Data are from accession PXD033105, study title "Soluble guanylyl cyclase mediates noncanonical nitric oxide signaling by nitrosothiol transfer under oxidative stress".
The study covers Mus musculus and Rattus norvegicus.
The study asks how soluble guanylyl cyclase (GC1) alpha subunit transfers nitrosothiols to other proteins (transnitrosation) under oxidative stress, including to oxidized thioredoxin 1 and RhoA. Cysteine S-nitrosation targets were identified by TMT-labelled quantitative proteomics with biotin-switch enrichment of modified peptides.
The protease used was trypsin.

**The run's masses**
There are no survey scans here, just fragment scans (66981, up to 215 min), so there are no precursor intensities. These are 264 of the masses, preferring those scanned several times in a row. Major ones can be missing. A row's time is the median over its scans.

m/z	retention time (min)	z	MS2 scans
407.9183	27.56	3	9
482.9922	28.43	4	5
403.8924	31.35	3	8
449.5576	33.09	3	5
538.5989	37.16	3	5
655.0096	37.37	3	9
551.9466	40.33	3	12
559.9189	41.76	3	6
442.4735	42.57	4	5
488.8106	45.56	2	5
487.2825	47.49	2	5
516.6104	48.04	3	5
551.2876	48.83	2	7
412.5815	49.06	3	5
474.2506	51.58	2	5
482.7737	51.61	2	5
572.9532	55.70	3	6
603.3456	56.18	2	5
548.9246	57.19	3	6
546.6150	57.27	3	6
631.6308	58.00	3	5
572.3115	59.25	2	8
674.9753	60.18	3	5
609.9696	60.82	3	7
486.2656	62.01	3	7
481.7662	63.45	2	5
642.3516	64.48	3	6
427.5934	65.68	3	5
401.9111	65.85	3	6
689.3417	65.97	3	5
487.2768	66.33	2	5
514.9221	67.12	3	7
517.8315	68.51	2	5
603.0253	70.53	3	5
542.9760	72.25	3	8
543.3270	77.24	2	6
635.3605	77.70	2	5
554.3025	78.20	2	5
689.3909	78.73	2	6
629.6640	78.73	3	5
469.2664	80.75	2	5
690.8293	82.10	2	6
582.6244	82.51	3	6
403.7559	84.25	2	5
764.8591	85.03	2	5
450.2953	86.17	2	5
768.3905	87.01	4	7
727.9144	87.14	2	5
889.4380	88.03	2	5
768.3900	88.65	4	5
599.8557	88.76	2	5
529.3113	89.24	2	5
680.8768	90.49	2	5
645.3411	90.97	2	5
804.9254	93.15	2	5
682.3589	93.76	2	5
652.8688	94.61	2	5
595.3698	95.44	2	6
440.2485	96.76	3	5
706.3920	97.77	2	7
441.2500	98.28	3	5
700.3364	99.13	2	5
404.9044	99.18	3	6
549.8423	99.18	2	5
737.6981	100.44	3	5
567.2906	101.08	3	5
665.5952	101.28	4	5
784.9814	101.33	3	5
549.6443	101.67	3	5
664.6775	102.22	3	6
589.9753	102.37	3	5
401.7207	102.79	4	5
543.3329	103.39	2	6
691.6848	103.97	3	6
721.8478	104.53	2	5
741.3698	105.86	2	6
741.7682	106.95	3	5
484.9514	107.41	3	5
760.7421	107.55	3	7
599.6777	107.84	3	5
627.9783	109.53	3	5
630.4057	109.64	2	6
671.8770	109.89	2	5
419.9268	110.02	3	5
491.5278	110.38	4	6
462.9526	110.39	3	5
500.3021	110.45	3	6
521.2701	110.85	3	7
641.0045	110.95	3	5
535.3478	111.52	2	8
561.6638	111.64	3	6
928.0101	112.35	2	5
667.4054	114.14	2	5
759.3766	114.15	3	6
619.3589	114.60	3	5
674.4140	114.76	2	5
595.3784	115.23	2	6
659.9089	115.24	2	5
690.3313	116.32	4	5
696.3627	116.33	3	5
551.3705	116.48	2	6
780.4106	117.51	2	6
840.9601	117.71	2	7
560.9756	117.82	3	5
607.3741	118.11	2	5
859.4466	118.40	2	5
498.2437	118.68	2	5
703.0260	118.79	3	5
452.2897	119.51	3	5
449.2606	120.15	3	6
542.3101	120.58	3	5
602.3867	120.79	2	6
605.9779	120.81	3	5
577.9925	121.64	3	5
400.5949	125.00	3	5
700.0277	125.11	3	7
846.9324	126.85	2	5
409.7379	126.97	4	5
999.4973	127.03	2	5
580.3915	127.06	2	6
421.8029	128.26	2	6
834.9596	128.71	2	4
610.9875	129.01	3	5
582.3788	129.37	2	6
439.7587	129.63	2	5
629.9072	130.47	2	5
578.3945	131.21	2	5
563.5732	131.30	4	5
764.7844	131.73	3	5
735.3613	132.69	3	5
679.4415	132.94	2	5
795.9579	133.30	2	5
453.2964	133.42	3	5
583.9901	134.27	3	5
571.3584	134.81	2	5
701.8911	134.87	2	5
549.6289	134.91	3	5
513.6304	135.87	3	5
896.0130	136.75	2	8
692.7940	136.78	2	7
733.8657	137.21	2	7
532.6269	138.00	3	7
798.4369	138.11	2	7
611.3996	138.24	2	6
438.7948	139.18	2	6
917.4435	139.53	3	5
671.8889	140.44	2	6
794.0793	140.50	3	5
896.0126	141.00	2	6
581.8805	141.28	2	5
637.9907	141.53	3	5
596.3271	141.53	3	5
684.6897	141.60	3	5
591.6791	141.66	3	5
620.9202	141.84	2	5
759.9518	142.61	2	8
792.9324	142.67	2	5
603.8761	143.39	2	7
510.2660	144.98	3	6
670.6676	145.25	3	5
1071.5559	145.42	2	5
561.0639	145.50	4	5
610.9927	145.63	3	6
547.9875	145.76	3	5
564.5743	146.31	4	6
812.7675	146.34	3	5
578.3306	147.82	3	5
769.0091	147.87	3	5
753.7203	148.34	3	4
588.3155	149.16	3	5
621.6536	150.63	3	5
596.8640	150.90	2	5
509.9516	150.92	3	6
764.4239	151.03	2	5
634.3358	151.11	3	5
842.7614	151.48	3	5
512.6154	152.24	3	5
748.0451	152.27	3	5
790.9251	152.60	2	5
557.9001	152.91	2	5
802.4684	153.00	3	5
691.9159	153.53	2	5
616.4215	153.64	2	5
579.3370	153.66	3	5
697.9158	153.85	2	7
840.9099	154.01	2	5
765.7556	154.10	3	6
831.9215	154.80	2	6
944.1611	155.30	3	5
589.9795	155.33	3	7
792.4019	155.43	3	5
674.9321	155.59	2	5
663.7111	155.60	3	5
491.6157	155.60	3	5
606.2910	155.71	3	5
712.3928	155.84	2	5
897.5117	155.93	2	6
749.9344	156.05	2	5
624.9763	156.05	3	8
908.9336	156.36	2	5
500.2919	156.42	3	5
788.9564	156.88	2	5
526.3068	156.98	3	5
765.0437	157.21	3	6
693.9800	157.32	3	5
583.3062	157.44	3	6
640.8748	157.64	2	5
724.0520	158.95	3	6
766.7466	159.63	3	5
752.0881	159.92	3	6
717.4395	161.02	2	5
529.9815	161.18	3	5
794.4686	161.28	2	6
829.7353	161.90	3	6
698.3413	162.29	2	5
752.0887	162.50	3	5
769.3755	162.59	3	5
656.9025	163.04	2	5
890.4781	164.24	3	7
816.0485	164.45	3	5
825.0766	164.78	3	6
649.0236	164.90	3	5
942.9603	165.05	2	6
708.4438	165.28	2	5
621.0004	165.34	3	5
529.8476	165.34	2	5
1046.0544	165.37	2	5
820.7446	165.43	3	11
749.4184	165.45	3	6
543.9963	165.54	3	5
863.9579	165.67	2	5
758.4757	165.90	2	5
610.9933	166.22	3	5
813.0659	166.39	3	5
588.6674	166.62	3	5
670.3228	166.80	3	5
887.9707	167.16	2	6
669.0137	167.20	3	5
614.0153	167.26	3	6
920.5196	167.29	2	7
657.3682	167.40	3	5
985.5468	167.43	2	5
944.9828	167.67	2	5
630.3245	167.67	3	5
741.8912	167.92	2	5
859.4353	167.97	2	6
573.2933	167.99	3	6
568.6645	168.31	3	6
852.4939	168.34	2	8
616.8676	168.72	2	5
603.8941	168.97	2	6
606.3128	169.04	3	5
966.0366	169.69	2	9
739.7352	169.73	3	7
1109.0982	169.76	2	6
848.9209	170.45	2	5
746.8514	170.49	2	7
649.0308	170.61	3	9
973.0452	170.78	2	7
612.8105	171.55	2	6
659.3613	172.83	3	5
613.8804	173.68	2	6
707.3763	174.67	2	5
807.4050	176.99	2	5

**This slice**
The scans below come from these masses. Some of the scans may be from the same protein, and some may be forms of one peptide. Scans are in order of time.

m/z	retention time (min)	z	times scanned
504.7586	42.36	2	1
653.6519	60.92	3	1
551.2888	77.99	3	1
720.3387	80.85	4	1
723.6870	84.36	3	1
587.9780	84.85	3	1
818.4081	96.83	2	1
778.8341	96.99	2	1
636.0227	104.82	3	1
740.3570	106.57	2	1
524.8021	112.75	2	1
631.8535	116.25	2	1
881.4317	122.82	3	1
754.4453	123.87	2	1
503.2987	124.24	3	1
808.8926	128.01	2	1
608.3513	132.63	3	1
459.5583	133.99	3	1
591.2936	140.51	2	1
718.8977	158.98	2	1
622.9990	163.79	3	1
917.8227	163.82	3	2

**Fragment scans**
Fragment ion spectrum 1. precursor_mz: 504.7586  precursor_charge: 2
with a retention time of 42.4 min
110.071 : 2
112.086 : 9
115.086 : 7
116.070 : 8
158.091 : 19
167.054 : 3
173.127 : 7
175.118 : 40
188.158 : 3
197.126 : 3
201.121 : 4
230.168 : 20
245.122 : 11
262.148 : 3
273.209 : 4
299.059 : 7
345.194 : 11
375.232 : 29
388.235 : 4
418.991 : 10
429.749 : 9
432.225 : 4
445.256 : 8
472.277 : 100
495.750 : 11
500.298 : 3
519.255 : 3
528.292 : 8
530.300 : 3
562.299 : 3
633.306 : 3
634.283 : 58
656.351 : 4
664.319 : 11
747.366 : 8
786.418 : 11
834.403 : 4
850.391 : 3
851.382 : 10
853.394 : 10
Identified fragments: y1 (175.118); y2 (262.148); y3 (375.232); y6 (664.319); b1 (345.194); b2 (432.225); b3 (519.255); b4 (634.283); b5 (747.366); b6 (834.403); y1-NH3 (158.091); y2-NH3 (245.122); p-H2O++ (495.750); int. IS-CO (173.127); int. IS (201.121); Imm-R-NH3 (112.086); tag ion (230.168)
Best match: [TMT6plex]-DSSDISR - 99%
From: Rab proteins geranylgeranyltransferase component A 1 (Chm, P37727, Rattus norvegicus)

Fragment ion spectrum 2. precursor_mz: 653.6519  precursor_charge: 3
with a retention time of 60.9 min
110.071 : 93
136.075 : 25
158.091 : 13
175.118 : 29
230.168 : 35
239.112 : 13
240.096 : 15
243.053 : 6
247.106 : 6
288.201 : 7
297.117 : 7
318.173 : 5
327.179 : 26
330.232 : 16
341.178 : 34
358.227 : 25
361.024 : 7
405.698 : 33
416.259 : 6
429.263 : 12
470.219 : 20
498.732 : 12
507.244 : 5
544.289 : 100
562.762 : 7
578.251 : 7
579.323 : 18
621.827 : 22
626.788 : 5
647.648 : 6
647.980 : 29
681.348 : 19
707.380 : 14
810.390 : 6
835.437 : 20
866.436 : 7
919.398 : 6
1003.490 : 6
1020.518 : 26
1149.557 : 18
Identified fragments: y1 (175.118); y2 (288.201); y3 (416.259); y4 (579.323); y5 (707.380); y6 (835.437); y8 (1020.518); y9 (1149.557); b1 (358.227); b2 (429.263); b3 (544.289); b4 (681.348); b4++ (341.178); b5 (810.390); b5++ (405.698); b6++ (470.219); b7++ (498.732); b8++ (562.762); b9++ (626.788); y1-NH3 (158.091); y8-NH3 (1003.490); a1 (330.232); p-H2O+++ (647.648); p-NH3+++ (647.980); Imm-H (110.071); Imm-Y (136.075); tag ion (230.168)
Best match: [TMT6plex]-QADHEEGQQQYQLR - 99%
From: Golgi integral membrane protein 4 (Golim4, Q5BJK8, Rattus norvegicus)

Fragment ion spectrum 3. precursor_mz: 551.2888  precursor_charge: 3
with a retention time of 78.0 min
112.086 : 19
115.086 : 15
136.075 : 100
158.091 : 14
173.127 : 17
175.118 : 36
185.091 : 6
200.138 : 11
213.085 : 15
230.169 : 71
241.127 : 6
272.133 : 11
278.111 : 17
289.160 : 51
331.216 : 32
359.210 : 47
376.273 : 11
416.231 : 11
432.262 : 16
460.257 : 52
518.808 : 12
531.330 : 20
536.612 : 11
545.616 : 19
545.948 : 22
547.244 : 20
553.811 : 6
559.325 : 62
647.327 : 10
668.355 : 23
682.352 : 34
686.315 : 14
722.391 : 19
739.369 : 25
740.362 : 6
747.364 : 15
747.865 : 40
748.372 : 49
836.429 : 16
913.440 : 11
Identified fragments: y1 (175.118); y2 (289.160); y4 (547.244); y10++ (647.327); b1 (359.210); b2 (460.257); b3 (559.325); b4 (722.391); b5 (836.429); b9++ (682.352); b10++ (739.369); y1-NH3 (158.091); y2-NH3 (272.133); y5-NH3 (686.315); y7-NH3 (913.440); a1 (331.216); a2 (432.262); a3 (531.330); p-NH3+++ (545.616); int. YN (278.111); Imm-R-NH3 (112.086); Imm-Y (136.075); tag ion (230.169); p-NH3+++ M+1 (545.948)
Best match: [TMT6plex]-ETVYNLREENR - 99%
From: Golgi integral membrane protein 4 (Golim4, Q5BJK8, Rattus norvegicus)

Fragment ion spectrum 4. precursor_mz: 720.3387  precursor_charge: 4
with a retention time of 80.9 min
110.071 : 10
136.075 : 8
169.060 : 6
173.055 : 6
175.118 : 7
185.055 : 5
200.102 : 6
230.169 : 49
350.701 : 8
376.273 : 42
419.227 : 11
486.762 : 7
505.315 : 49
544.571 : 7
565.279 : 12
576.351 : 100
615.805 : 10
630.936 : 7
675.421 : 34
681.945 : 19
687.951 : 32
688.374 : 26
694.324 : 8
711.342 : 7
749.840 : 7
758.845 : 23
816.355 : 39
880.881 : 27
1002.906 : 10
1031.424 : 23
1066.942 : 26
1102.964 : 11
Identified fragments: y1 (376.273); y2 (505.315); y3 (576.351); y4 (675.421); b4++ (350.701); b5++ (419.227); b7++ (565.279); b9++ (694.324); b10++ (758.845); b11++ (816.355); b11+++ (544.571); b12++ (880.881); b14++ (1002.906); b15++ (1031.424); b15+++ (687.951); b16++ (1066.942); y8-NH3++ (486.762); y10-NH3++ (615.805); b10-H2O++ (749.840); int. DG (173.055); int. GAA (200.102); Imm-H (110.071); Imm-Y (136.075); tag ion (230.169)
Best match: [TMT6plex]-GRQEHYEEEEDEEDGAAVAEK[TMT6plex] - 99%
From: Golgi integral membrane protein 4 (Golim4, Q5BJK8, Rattus norvegicus)

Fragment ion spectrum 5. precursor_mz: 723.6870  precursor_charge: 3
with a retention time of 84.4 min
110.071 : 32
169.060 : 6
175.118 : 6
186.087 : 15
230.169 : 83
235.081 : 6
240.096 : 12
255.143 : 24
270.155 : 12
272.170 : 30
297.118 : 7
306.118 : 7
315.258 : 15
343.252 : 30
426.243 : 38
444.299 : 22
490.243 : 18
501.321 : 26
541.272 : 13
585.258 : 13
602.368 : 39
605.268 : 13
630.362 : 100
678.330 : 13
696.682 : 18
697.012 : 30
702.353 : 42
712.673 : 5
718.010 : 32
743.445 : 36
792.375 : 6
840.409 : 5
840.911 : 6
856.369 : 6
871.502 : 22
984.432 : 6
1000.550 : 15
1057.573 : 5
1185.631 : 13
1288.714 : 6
Identified fragments: y1 (175.118); y2 (272.170); y4 (490.243); y5 (605.268); y7 (856.369); y8 (984.432); y10++ (585.258); b1 (343.252); b2 (444.299); b3 (501.321); b4 (630.362); b5 (743.445); b6 (871.502); b7 (1000.550); b8 (1057.573); b9 (1185.631); b13++ (840.409); y2-NH3 (255.143); y4-CH4SO (426.243); y5-CH4SO (541.272); y6-CH4SO (678.330); y7-CH4SO (792.375); a1 (315.258); a4 (602.368); p-CH4SO+++ (702.353); p-NH3+++ (718.010); int. GQ (186.087); Imm-H (110.071); tag ion (230.169); b13++ M+1 (840.911)
Best match: [TMT6plex]-LTGELQEGQQNHDAM[Oxidation]PR - 99%
From: Golgi integral membrane protein 4 (Golim4, Q5BJK8, Rattus norvegicus)

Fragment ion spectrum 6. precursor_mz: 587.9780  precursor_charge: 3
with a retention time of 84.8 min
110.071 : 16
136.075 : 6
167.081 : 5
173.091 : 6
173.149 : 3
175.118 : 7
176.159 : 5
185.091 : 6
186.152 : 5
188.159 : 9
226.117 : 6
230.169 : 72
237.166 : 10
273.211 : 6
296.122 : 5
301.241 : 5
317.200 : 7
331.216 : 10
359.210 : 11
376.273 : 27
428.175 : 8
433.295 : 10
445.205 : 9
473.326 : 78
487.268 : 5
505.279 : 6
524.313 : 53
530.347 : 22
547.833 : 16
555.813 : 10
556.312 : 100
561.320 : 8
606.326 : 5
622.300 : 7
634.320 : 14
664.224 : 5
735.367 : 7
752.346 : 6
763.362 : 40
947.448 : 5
Identified fragments: y1 (376.273); y2 (473.326); y2++ (237.166); b1 (317.200); b3 (505.279); b4 (634.320); b5 (763.362); b7 (947.448); b3-H2O (487.268); a4 (606.326); a5 (735.367); int. PSEN (428.175); tag ion (230.169)
Best match: [TMT6plex]-SSTEEPSENVPK[TMT6plex] - 99%
From: Rab proteins geranylgeranyltransferase component A 1 (Chm, P37727, Rattus norvegicus)

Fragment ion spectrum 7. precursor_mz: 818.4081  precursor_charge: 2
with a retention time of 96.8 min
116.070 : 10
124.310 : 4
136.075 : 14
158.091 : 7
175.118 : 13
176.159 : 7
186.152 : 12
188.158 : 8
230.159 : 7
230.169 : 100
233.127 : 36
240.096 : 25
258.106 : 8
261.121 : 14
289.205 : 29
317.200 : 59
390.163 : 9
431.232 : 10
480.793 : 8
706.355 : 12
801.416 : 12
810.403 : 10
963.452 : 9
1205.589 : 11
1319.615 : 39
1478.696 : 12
Identified fragments: y1 (175.118); y3 (431.232); y6 (801.416); y10 (1319.615); b1 (317.200); b4 (706.355); b6 (963.452); b8 (1205.589); y1-NH3 (158.091); a1 (289.205); int. PY-CO (233.127); int. EQ-H2O (240.096); int. EQ (258.106); int. PY (261.121); int. PYE (390.163); Imm-Y (136.075); tag ion (230.169)
Best match: [TMT6plex]-SPYEEQLEQQR - 99%
From: Golgi integral membrane protein 4 (Golim4, Q5BJK8, Rattus norvegicus)

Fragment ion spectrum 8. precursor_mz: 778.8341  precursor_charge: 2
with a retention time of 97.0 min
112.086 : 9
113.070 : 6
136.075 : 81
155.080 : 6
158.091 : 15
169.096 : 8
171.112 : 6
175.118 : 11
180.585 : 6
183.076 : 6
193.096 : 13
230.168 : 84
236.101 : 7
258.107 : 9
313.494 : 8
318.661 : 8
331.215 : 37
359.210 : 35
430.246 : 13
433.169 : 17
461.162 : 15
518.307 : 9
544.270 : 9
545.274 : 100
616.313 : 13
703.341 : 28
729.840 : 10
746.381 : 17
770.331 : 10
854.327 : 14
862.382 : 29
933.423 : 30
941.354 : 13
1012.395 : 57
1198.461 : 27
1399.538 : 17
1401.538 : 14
Identified fragments: y1 (175.118); y8 (854.327); y9 (941.354); y10 (1012.395); y12 (1198.461); b1 (359.210); b2 (430.246); b3 (545.274); b4 (616.313); b5 (703.341); y1-NH3 (158.091); a1 (331.215); int. ADA (258.107); Imm-R-NH3 (112.086); tag ion (230.168)
Best match: [TMT6plex]-EADASPSSAGMC[Methylthio]R - 99%
From: Nuclear pore complex protein Nup85 (Nup85, Q4QQS8, Rattus norvegicus)

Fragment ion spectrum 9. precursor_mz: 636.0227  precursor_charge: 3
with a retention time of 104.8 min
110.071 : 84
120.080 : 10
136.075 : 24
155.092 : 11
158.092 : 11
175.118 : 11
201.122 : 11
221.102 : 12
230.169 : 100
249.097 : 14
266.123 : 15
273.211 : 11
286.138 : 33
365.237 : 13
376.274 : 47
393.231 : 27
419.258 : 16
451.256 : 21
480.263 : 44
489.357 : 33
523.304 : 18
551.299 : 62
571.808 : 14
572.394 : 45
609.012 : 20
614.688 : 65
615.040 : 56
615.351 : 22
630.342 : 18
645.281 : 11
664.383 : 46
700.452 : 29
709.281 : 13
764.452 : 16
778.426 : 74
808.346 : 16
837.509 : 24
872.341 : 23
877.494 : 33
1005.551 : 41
Identified fragments: y1 (376.274); y2 (489.357); y4 (764.452); y5++ (451.256); b1 (393.231); b2 (480.263); b3 (551.299); b4 (664.383); b5 (778.426); b6 (877.494); b7 (1005.551); b8++ (571.808); y3-CH4SO (572.394); y4-CH4SO (700.452); y5-CH4SO (837.509); y5-CH4SO++ (419.258); a1 (365.237); a3 (523.304); p-CH4SO+++ (614.688); p-NH3+++ (630.342); int. QH (266.123); Imm-H (110.071); Imm-Y (136.075); tag ion (230.169)
Best match: [TMT6plex]-YSALNVQHQM[Oxidation]LK[TMT6plex] - 99%
From: Golgi integral membrane protein 4 (Golim4, Q5BJK8, Rattus norvegicus)

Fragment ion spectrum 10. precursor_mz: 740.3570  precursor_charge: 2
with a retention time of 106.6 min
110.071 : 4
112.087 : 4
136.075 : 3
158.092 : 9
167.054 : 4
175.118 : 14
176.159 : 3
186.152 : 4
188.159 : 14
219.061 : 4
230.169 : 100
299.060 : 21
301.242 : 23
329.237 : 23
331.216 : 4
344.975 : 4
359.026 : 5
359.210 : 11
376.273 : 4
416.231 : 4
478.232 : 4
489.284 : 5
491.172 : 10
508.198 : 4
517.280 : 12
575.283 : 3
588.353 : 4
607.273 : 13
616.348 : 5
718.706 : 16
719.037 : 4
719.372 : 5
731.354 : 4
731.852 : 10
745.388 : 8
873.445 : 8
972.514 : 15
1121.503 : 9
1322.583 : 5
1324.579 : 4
Identified fragments: y1 (175.118); y4 (508.198); y10 (1121.503); b1 (359.210); b2 (416.231); b3 (517.280); b4 (616.348); b5 (745.388); b6 (873.445); b7 (972.514); y1-NH3 (158.092); y4-NH3 (491.172); a1 (331.216); a3 (489.284); a4 (588.353); p-H2O++ (731.354); Imm-R-NH3 (112.087); tag ion (230.169)
Best match: [TMT6plex]-EGTVEQVPC[Methylthio]SR - 99%
From: Rab proteins geranylgeranyltransferase component A 1 (Chm, P37727, Rattus norvegicus)

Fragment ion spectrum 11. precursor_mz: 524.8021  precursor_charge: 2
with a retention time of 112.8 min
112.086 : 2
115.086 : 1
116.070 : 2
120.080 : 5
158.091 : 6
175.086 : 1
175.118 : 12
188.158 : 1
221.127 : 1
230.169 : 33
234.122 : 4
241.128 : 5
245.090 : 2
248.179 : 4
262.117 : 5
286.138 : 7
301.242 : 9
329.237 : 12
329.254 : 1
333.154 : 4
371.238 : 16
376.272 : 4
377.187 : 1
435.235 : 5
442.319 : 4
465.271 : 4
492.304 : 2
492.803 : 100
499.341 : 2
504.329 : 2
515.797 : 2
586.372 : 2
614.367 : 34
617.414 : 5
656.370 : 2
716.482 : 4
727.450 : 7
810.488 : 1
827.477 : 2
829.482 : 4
Identified fragments: y1 (175.118); y3 (435.235); b1 (329.237); b2 (442.319); b3 (499.341); b4 (614.367); b5 (727.450); y1-NH3 (158.091); y3-CH4SO (371.238); y6-CH4SO (656.370); b6-CH4SO (810.488); a1 (301.242); a4 (586.372); p-CH4SO++ (492.803); p-H2O++ (515.797); int. LGD (286.138); Imm-R-NH3 (112.086); tag ion (230.169)
Best match: [TMT6plex]-VLGDLM[Oxidation]R - 99%
From: Nuclear pore complex protein Nup85 (Nup85, Q4QQS8, Rattus norvegicus)

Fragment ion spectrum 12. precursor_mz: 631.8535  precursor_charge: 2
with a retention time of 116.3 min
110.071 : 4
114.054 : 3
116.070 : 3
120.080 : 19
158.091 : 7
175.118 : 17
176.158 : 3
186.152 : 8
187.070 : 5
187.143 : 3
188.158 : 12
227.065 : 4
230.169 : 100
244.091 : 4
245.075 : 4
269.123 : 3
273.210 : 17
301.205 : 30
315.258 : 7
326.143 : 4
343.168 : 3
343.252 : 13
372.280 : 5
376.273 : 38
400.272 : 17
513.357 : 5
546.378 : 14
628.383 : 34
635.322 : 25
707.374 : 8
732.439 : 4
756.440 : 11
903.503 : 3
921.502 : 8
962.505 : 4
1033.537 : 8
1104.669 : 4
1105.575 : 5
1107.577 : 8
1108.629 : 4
Identified fragments: y1 (175.118); y5 (635.322); y8 (962.505); b1 (301.205); b2 (400.272); b3 (513.357); b4 (628.383); b5 (756.440); b6 (903.503); y1-NH3 (158.091); y3-NH3 (343.168); a1 (273.210); a2 (372.280); int. DQ (244.091); Imm-F (120.080); tag ion (230.169)
Best match: [TMT6plex]-AVIDQFGQR - 98%
From: Rab proteins geranylgeranyltransferase component A 1 (Chm, P37727, Rattus norvegicus)

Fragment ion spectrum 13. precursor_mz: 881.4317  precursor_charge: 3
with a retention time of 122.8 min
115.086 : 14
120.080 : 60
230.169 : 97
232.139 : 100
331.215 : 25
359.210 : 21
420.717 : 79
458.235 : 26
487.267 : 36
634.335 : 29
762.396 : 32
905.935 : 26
Identified fragments: y2 (232.139); y4 (458.235); y7++ (420.717); b1 (359.210); b3 (487.267); b4 (634.335); b5 (762.396); a1 (331.215); Imm-F (120.080); tag ion (230.169)
Best match: [TMT6plex]-EAGFQALEEQNQVEPREPEGR - 90%
From: Golgi integral membrane protein 4 (Golim4, Q5BJK8, Rattus norvegicus)

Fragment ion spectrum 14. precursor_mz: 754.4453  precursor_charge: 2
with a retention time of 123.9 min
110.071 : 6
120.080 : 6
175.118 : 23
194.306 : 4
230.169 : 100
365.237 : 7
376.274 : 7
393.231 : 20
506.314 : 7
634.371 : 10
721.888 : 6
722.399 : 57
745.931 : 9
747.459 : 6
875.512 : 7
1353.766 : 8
Identified fragments: y1 (376.274); b1 (393.231); b2 (506.314); b3 (634.371); b4 (747.459); b5 (875.512); a1 (365.237); p-NH3++ (745.931); tag ion (230.169)
Best match: [TMT6plex]-YLQLQQEK[TMT6plex] - 99%
From: Golgi integral membrane protein 4 (Golim4, Q5BJK8, Rattus norvegicus)

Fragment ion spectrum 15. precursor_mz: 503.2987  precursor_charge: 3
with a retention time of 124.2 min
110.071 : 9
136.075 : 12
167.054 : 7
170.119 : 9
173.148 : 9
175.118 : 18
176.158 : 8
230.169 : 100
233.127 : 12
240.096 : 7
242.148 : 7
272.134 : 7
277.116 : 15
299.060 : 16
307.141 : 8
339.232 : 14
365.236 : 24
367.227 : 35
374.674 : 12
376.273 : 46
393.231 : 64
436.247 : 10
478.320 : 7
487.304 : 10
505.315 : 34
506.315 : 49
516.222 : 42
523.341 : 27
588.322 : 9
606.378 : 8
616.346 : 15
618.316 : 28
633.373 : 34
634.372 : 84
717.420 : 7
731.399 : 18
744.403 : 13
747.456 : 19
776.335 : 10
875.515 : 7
The same neutral mass as scan 14, at another charge and at about the same time. Recurring here: scan 14's b1, b2, b3, b4, b5 and y1.
Identified fragments: y1 (376.273); y2 (505.315); y3 (633.373); b1 (393.231); b2 (506.315); b3 (634.372); b4 (747.456); b5 (875.515); y2-H2O (487.304); y3-NH3 (616.346); y4-NH3 (744.403); a1 (365.236); a2 (478.320); a3 (606.378); int. LQ (242.148); Imm-Y (136.075); tag ion (230.169)
Best match: [TMT6plex]-YLQLQQEK[TMT6plex] - 99%
From: Golgi integral membrane protein 4 (Golim4, Q5BJK8, Rattus norvegicus)

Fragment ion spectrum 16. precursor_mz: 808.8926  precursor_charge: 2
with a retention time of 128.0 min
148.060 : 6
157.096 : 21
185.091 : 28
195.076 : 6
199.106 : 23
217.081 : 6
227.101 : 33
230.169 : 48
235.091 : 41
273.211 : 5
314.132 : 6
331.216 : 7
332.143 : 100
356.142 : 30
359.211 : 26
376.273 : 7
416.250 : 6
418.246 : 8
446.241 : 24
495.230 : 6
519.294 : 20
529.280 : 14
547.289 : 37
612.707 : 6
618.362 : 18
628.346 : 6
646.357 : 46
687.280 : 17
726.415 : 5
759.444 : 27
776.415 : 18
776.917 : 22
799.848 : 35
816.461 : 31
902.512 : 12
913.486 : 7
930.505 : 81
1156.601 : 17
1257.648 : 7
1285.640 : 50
Identified fragments: y1 (148.060); y2 (235.091); y3 (332.143); y6 (687.280); b1 (359.211); b2 (446.241); b3 (547.289); b4 (646.357); b5 (759.444); b6 (816.461); b7 (930.505); b9 (1156.601); b10 (1285.640); y2-H2O (217.081); y3-H2O (314.132); b3-H2O (529.280); b4-H2O (628.346); b7-NH3 (913.486); a1 (331.216); a2 (418.246); a3 (519.294); a4 (618.362); a7 (902.512); a10 (1257.648); int. PS-CO (157.096); int. PS (185.091); int. PE-CO (199.106); int. PE (227.101); int. PEE (356.142); tag ion (230.169)
Best match: [TMT6plex]-ESTVLGNPEEPSE - 99%
From: Rab proteins geranylgeranyltransferase component A 1 (Chm, P37727, Rattus norvegicus)

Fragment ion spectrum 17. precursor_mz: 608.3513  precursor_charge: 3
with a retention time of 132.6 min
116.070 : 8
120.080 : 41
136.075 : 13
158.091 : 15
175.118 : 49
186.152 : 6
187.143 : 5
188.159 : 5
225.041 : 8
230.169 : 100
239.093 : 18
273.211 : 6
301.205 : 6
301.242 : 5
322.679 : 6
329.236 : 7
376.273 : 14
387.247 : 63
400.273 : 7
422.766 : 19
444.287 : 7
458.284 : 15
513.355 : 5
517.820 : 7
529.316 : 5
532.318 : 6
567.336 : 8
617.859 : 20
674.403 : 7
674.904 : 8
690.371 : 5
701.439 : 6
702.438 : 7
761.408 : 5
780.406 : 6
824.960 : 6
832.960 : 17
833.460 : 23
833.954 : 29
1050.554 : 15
Identified fragments: y1 (175.118); y6 (690.371); y7 (761.408); y10 (1050.554); b1 (301.205); b3++ (387.247); b4++ (422.766); b5++ (458.284); b7++ (567.336); b8++ (617.859); b9++ (674.403); b12++ (824.960); y1-NH3 (158.091); a1 (273.211); Imm-F (120.080); tag ion (230.169); b9++ M+1 (674.904)
Best match: [TMT6plex]-AK[TMT6plex]DAAFATLVSDR - 99%
From: Nuclear pore complex protein Nup85 (Nup85, Q4QQS8, Rattus norvegicus)

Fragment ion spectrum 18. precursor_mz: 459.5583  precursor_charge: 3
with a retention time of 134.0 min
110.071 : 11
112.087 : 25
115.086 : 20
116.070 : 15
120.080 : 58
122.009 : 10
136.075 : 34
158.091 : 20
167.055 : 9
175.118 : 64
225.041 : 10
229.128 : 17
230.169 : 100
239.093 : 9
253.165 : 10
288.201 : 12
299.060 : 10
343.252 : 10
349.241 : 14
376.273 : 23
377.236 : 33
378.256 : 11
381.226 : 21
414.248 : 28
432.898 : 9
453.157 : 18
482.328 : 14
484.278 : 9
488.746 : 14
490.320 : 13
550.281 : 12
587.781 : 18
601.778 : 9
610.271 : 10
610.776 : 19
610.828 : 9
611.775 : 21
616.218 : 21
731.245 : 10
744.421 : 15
Identified fragments: y1 (175.118); y3 (453.157); y4 (616.218); y5 (731.245); b1 (377.236); b2 (490.320); b4++ (381.226); b7++ (601.778); y1-NH3 (158.091); b4-NH3 (744.421); a1 (349.241); Imm-R-NH3 (112.087); Imm-F (120.080); Imm-Y (136.075); tag ion (230.169)
Best match: [TMT6plex]-FLRDYC[Methylthio]ER - 99%
From: Nuclear pore complex protein Nup85 (Nup85, Q4QQS8, Rattus norvegicus)

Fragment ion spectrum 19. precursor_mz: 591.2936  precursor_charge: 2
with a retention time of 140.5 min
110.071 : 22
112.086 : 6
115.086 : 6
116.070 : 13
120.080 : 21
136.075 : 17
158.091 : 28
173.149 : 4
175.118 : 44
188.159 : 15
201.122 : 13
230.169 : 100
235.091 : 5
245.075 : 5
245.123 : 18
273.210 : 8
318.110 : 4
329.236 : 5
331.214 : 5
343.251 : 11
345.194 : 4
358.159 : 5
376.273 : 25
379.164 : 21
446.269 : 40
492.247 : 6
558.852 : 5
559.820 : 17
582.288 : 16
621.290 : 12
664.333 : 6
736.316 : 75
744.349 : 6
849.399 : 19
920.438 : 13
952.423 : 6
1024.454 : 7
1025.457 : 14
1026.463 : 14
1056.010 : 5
Identified fragments: y1 (175.118); y4 (446.269); b1 (379.164); b2 (492.247); b3 (621.290); b4 (736.316); b5 (849.399); b6 (920.438); y1-NH3 (158.091); y2-NH3 (245.123); p-H2O++ (582.288); int. ED (245.075); int. LED (358.159); Imm-R-NH3 (112.086); tag ion (230.169)
Best match: [TMT6plex]-C[Methylthio]LEDLASR - 99%
From: Nuclear pore complex protein Nup85 (Nup85, Q4QQS8, Rattus norvegicus)

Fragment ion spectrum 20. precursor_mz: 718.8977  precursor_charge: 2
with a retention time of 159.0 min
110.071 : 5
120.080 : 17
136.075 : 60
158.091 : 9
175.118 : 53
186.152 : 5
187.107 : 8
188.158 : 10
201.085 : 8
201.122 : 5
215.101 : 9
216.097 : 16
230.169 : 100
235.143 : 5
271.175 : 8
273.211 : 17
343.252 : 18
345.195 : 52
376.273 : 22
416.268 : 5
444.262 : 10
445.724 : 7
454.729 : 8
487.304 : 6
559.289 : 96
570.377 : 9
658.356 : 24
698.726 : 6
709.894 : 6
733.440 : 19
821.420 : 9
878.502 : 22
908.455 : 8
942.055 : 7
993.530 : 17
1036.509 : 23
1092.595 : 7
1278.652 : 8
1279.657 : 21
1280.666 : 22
Identified fragments: y1 (175.118); y7 (878.502); y8 (993.530); y9 (1092.595); b1 (345.195); b2 (444.262); b3 (559.289); b4 (658.356); b5 (821.420); b6 (908.455); b7 (1036.509); y1-NH3 (158.091); y2-NH3 (271.175); a2 (416.268); p-H2O++ (709.894); int. VD-CO (187.107); int. VD (215.101); int. SQ (216.097); Imm-Y (136.075); tag ion (230.169)
Best match: [TMT6plex]-DVDVYSQILR - 99%
From: Nuclear pore complex protein Nup85 (Nup85, Q4QQS8, Rattus norvegicus)

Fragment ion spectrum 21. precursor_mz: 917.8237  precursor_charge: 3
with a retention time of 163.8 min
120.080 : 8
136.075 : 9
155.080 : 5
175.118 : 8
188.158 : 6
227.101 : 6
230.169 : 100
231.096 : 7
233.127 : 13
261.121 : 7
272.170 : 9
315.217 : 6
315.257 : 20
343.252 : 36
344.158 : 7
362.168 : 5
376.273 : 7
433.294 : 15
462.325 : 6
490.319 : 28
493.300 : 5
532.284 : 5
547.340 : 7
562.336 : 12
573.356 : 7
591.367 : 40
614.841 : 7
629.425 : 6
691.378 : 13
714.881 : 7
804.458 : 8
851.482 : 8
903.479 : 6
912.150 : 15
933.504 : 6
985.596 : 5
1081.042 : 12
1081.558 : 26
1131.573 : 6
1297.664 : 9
Identified fragments: y1 (175.118); y2 (272.170); y3 (629.425); y3++ (315.217); y6 (985.596); y6++ (493.300); y8++ (614.841); y10++ (714.881); y16++ (1081.042); y17++ (1131.573); b1 (343.252); b2 (490.319); b3 (591.367); b5 (851.482); b3-H2O (573.356); a1 (315.257); a2 (462.325); p-NH3+++ (912.150); int. TE (231.096); int. PY-CO (233.127); int. PY (261.121); int. TPY-H2O (344.158); int. TPY (362.168); Imm-F (120.080); Imm-Y (136.075); tag ion (230.169)
Best match: [TMT6plex]-LFTPYTEIEAENEQVEK[TMT6plex]PR - 99%
From: Rab proteins geranylgeranyltransferase component A 1 (Chm, P37727, Rattus norvegicus)

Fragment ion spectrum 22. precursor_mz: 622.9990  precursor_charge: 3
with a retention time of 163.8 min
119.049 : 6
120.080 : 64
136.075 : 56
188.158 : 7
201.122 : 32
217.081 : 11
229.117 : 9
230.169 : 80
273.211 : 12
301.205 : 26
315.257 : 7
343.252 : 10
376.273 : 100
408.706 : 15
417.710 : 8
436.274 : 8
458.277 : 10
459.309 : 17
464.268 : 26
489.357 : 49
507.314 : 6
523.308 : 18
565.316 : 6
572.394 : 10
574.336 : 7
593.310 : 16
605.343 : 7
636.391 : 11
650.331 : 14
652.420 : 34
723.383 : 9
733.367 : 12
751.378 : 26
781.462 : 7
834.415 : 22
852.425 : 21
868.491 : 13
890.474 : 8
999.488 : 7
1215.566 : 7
Identified fragments: y1 (376.273); y2 (489.357); y3 (652.420); y4 (781.462); y5 (868.491); b1 (301.205); b2 (464.268); b3 (593.310); b4 (650.331); b5 (751.378); b6 (852.425); b7 (999.488); b9 (1215.566); b5-H2O (733.367); b6-H2O (834.415); a1 (273.211); a2 (436.274); a3 (565.316); a5 (723.383); int. SE (217.081); Imm-F (120.080); Imm-Y (136.075); tag ion (230.169)
Best match: [TMT6plex]-AYEGTTFSEYLK[TMT6plex] - 99%
From: Rab proteins geranylgeranyltransferase component A 1 (Chm, P37727, Rattus norvegicus)

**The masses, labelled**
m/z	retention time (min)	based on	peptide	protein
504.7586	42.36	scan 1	[TMT6plex]-DSSDISR	Chm
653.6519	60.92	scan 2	[TMT6plex]-QADHEEGQQQYQLR	Golim4
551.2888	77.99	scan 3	[TMT6plex]-ETVYNLREENR	Golim4
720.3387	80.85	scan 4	[TMT6plex]-GRQEHYEEEEDEEDGAAVAEK[TMT6plex]	Golim4
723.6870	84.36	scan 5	[TMT6plex]-LTGELQEGQQNHDAM[Oxidation]PR	Golim4
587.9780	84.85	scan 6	[TMT6plex]-SSTEEPSENVPK[TMT6plex]	Chm
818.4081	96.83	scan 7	[TMT6plex]-SPYEEQLEQQR	Golim4
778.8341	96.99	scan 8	[TMT6plex]-EADASPSSAGMC[Methylthio]R	Nup85
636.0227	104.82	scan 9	[TMT6plex]-YSALNVQHQM[Oxidation]LK[TMT6plex]	Golim4
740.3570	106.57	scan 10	[TMT6plex]-EGTVEQVPC[Methylthio]SR	Chm
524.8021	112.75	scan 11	[TMT6plex]-VLGDLM[Oxidation]R	Nup85
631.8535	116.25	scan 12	[TMT6plex]-AVIDQFGQR	Chm
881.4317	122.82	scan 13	[TMT6plex]-EAGFQALEEQNQVEPREPEGR	Golim4
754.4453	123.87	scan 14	[TMT6plex]-YLQLQQEK[TMT6plex]	Golim4
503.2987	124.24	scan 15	[TMT6plex]-YLQLQQEK[TMT6plex]	Golim4
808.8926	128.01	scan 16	[TMT6plex]-ESTVLGNPEEPSE	Chm
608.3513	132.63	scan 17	[TMT6plex]-AK[TMT6plex]DAAFATLVSDR	Nup85
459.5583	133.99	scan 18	[TMT6plex]-FLRDYC[Methylthio]ER	Nup85
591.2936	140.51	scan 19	[TMT6plex]-C[Methylthio]LEDLASR	Nup85
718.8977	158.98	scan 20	[TMT6plex]-DVDVYSQILR	Nup85
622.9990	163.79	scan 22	[TMT6plex]-AYEGTTFSEYLK[TMT6plex]	Chm
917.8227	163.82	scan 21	[TMT6plex]-LFTPYTEIEAENEQVEK[TMT6plex]PR	Chm

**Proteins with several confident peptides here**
- Scans 1, 6, 10, 12, 16, 21 and 22: 7 peptides of Rab proteins geranylgeranyltransferase component A 1 (Chm, P37727, Rattus norvegicus). These scans cover residues 188-199, 265-275, 311-322, 415-423, 524-542, 553-559 and 638-650 of its 650 residues.
- Scans 2, 3, 4, 5, 7, 9, 13, 14 and 15: 8 peptides of Golgi integral membrane protein 4 (Golim4, Q5BJK8, Rattus norvegicus). These scans cover residues 111-122, 157-164, 173-183, 248-264, 277-297, 368-378, 425-438 and 626-646 of its 653 residues.
- Scans 8, 11, 17, 18, 19 and 20: 6 peptides of Nuclear pore complex protein Nup85 (Nup85, Q4QQS8, Rattus norvegicus). These scans cover residues 60-69, 219-238, 493-513 and 603-610 of its 656 residues.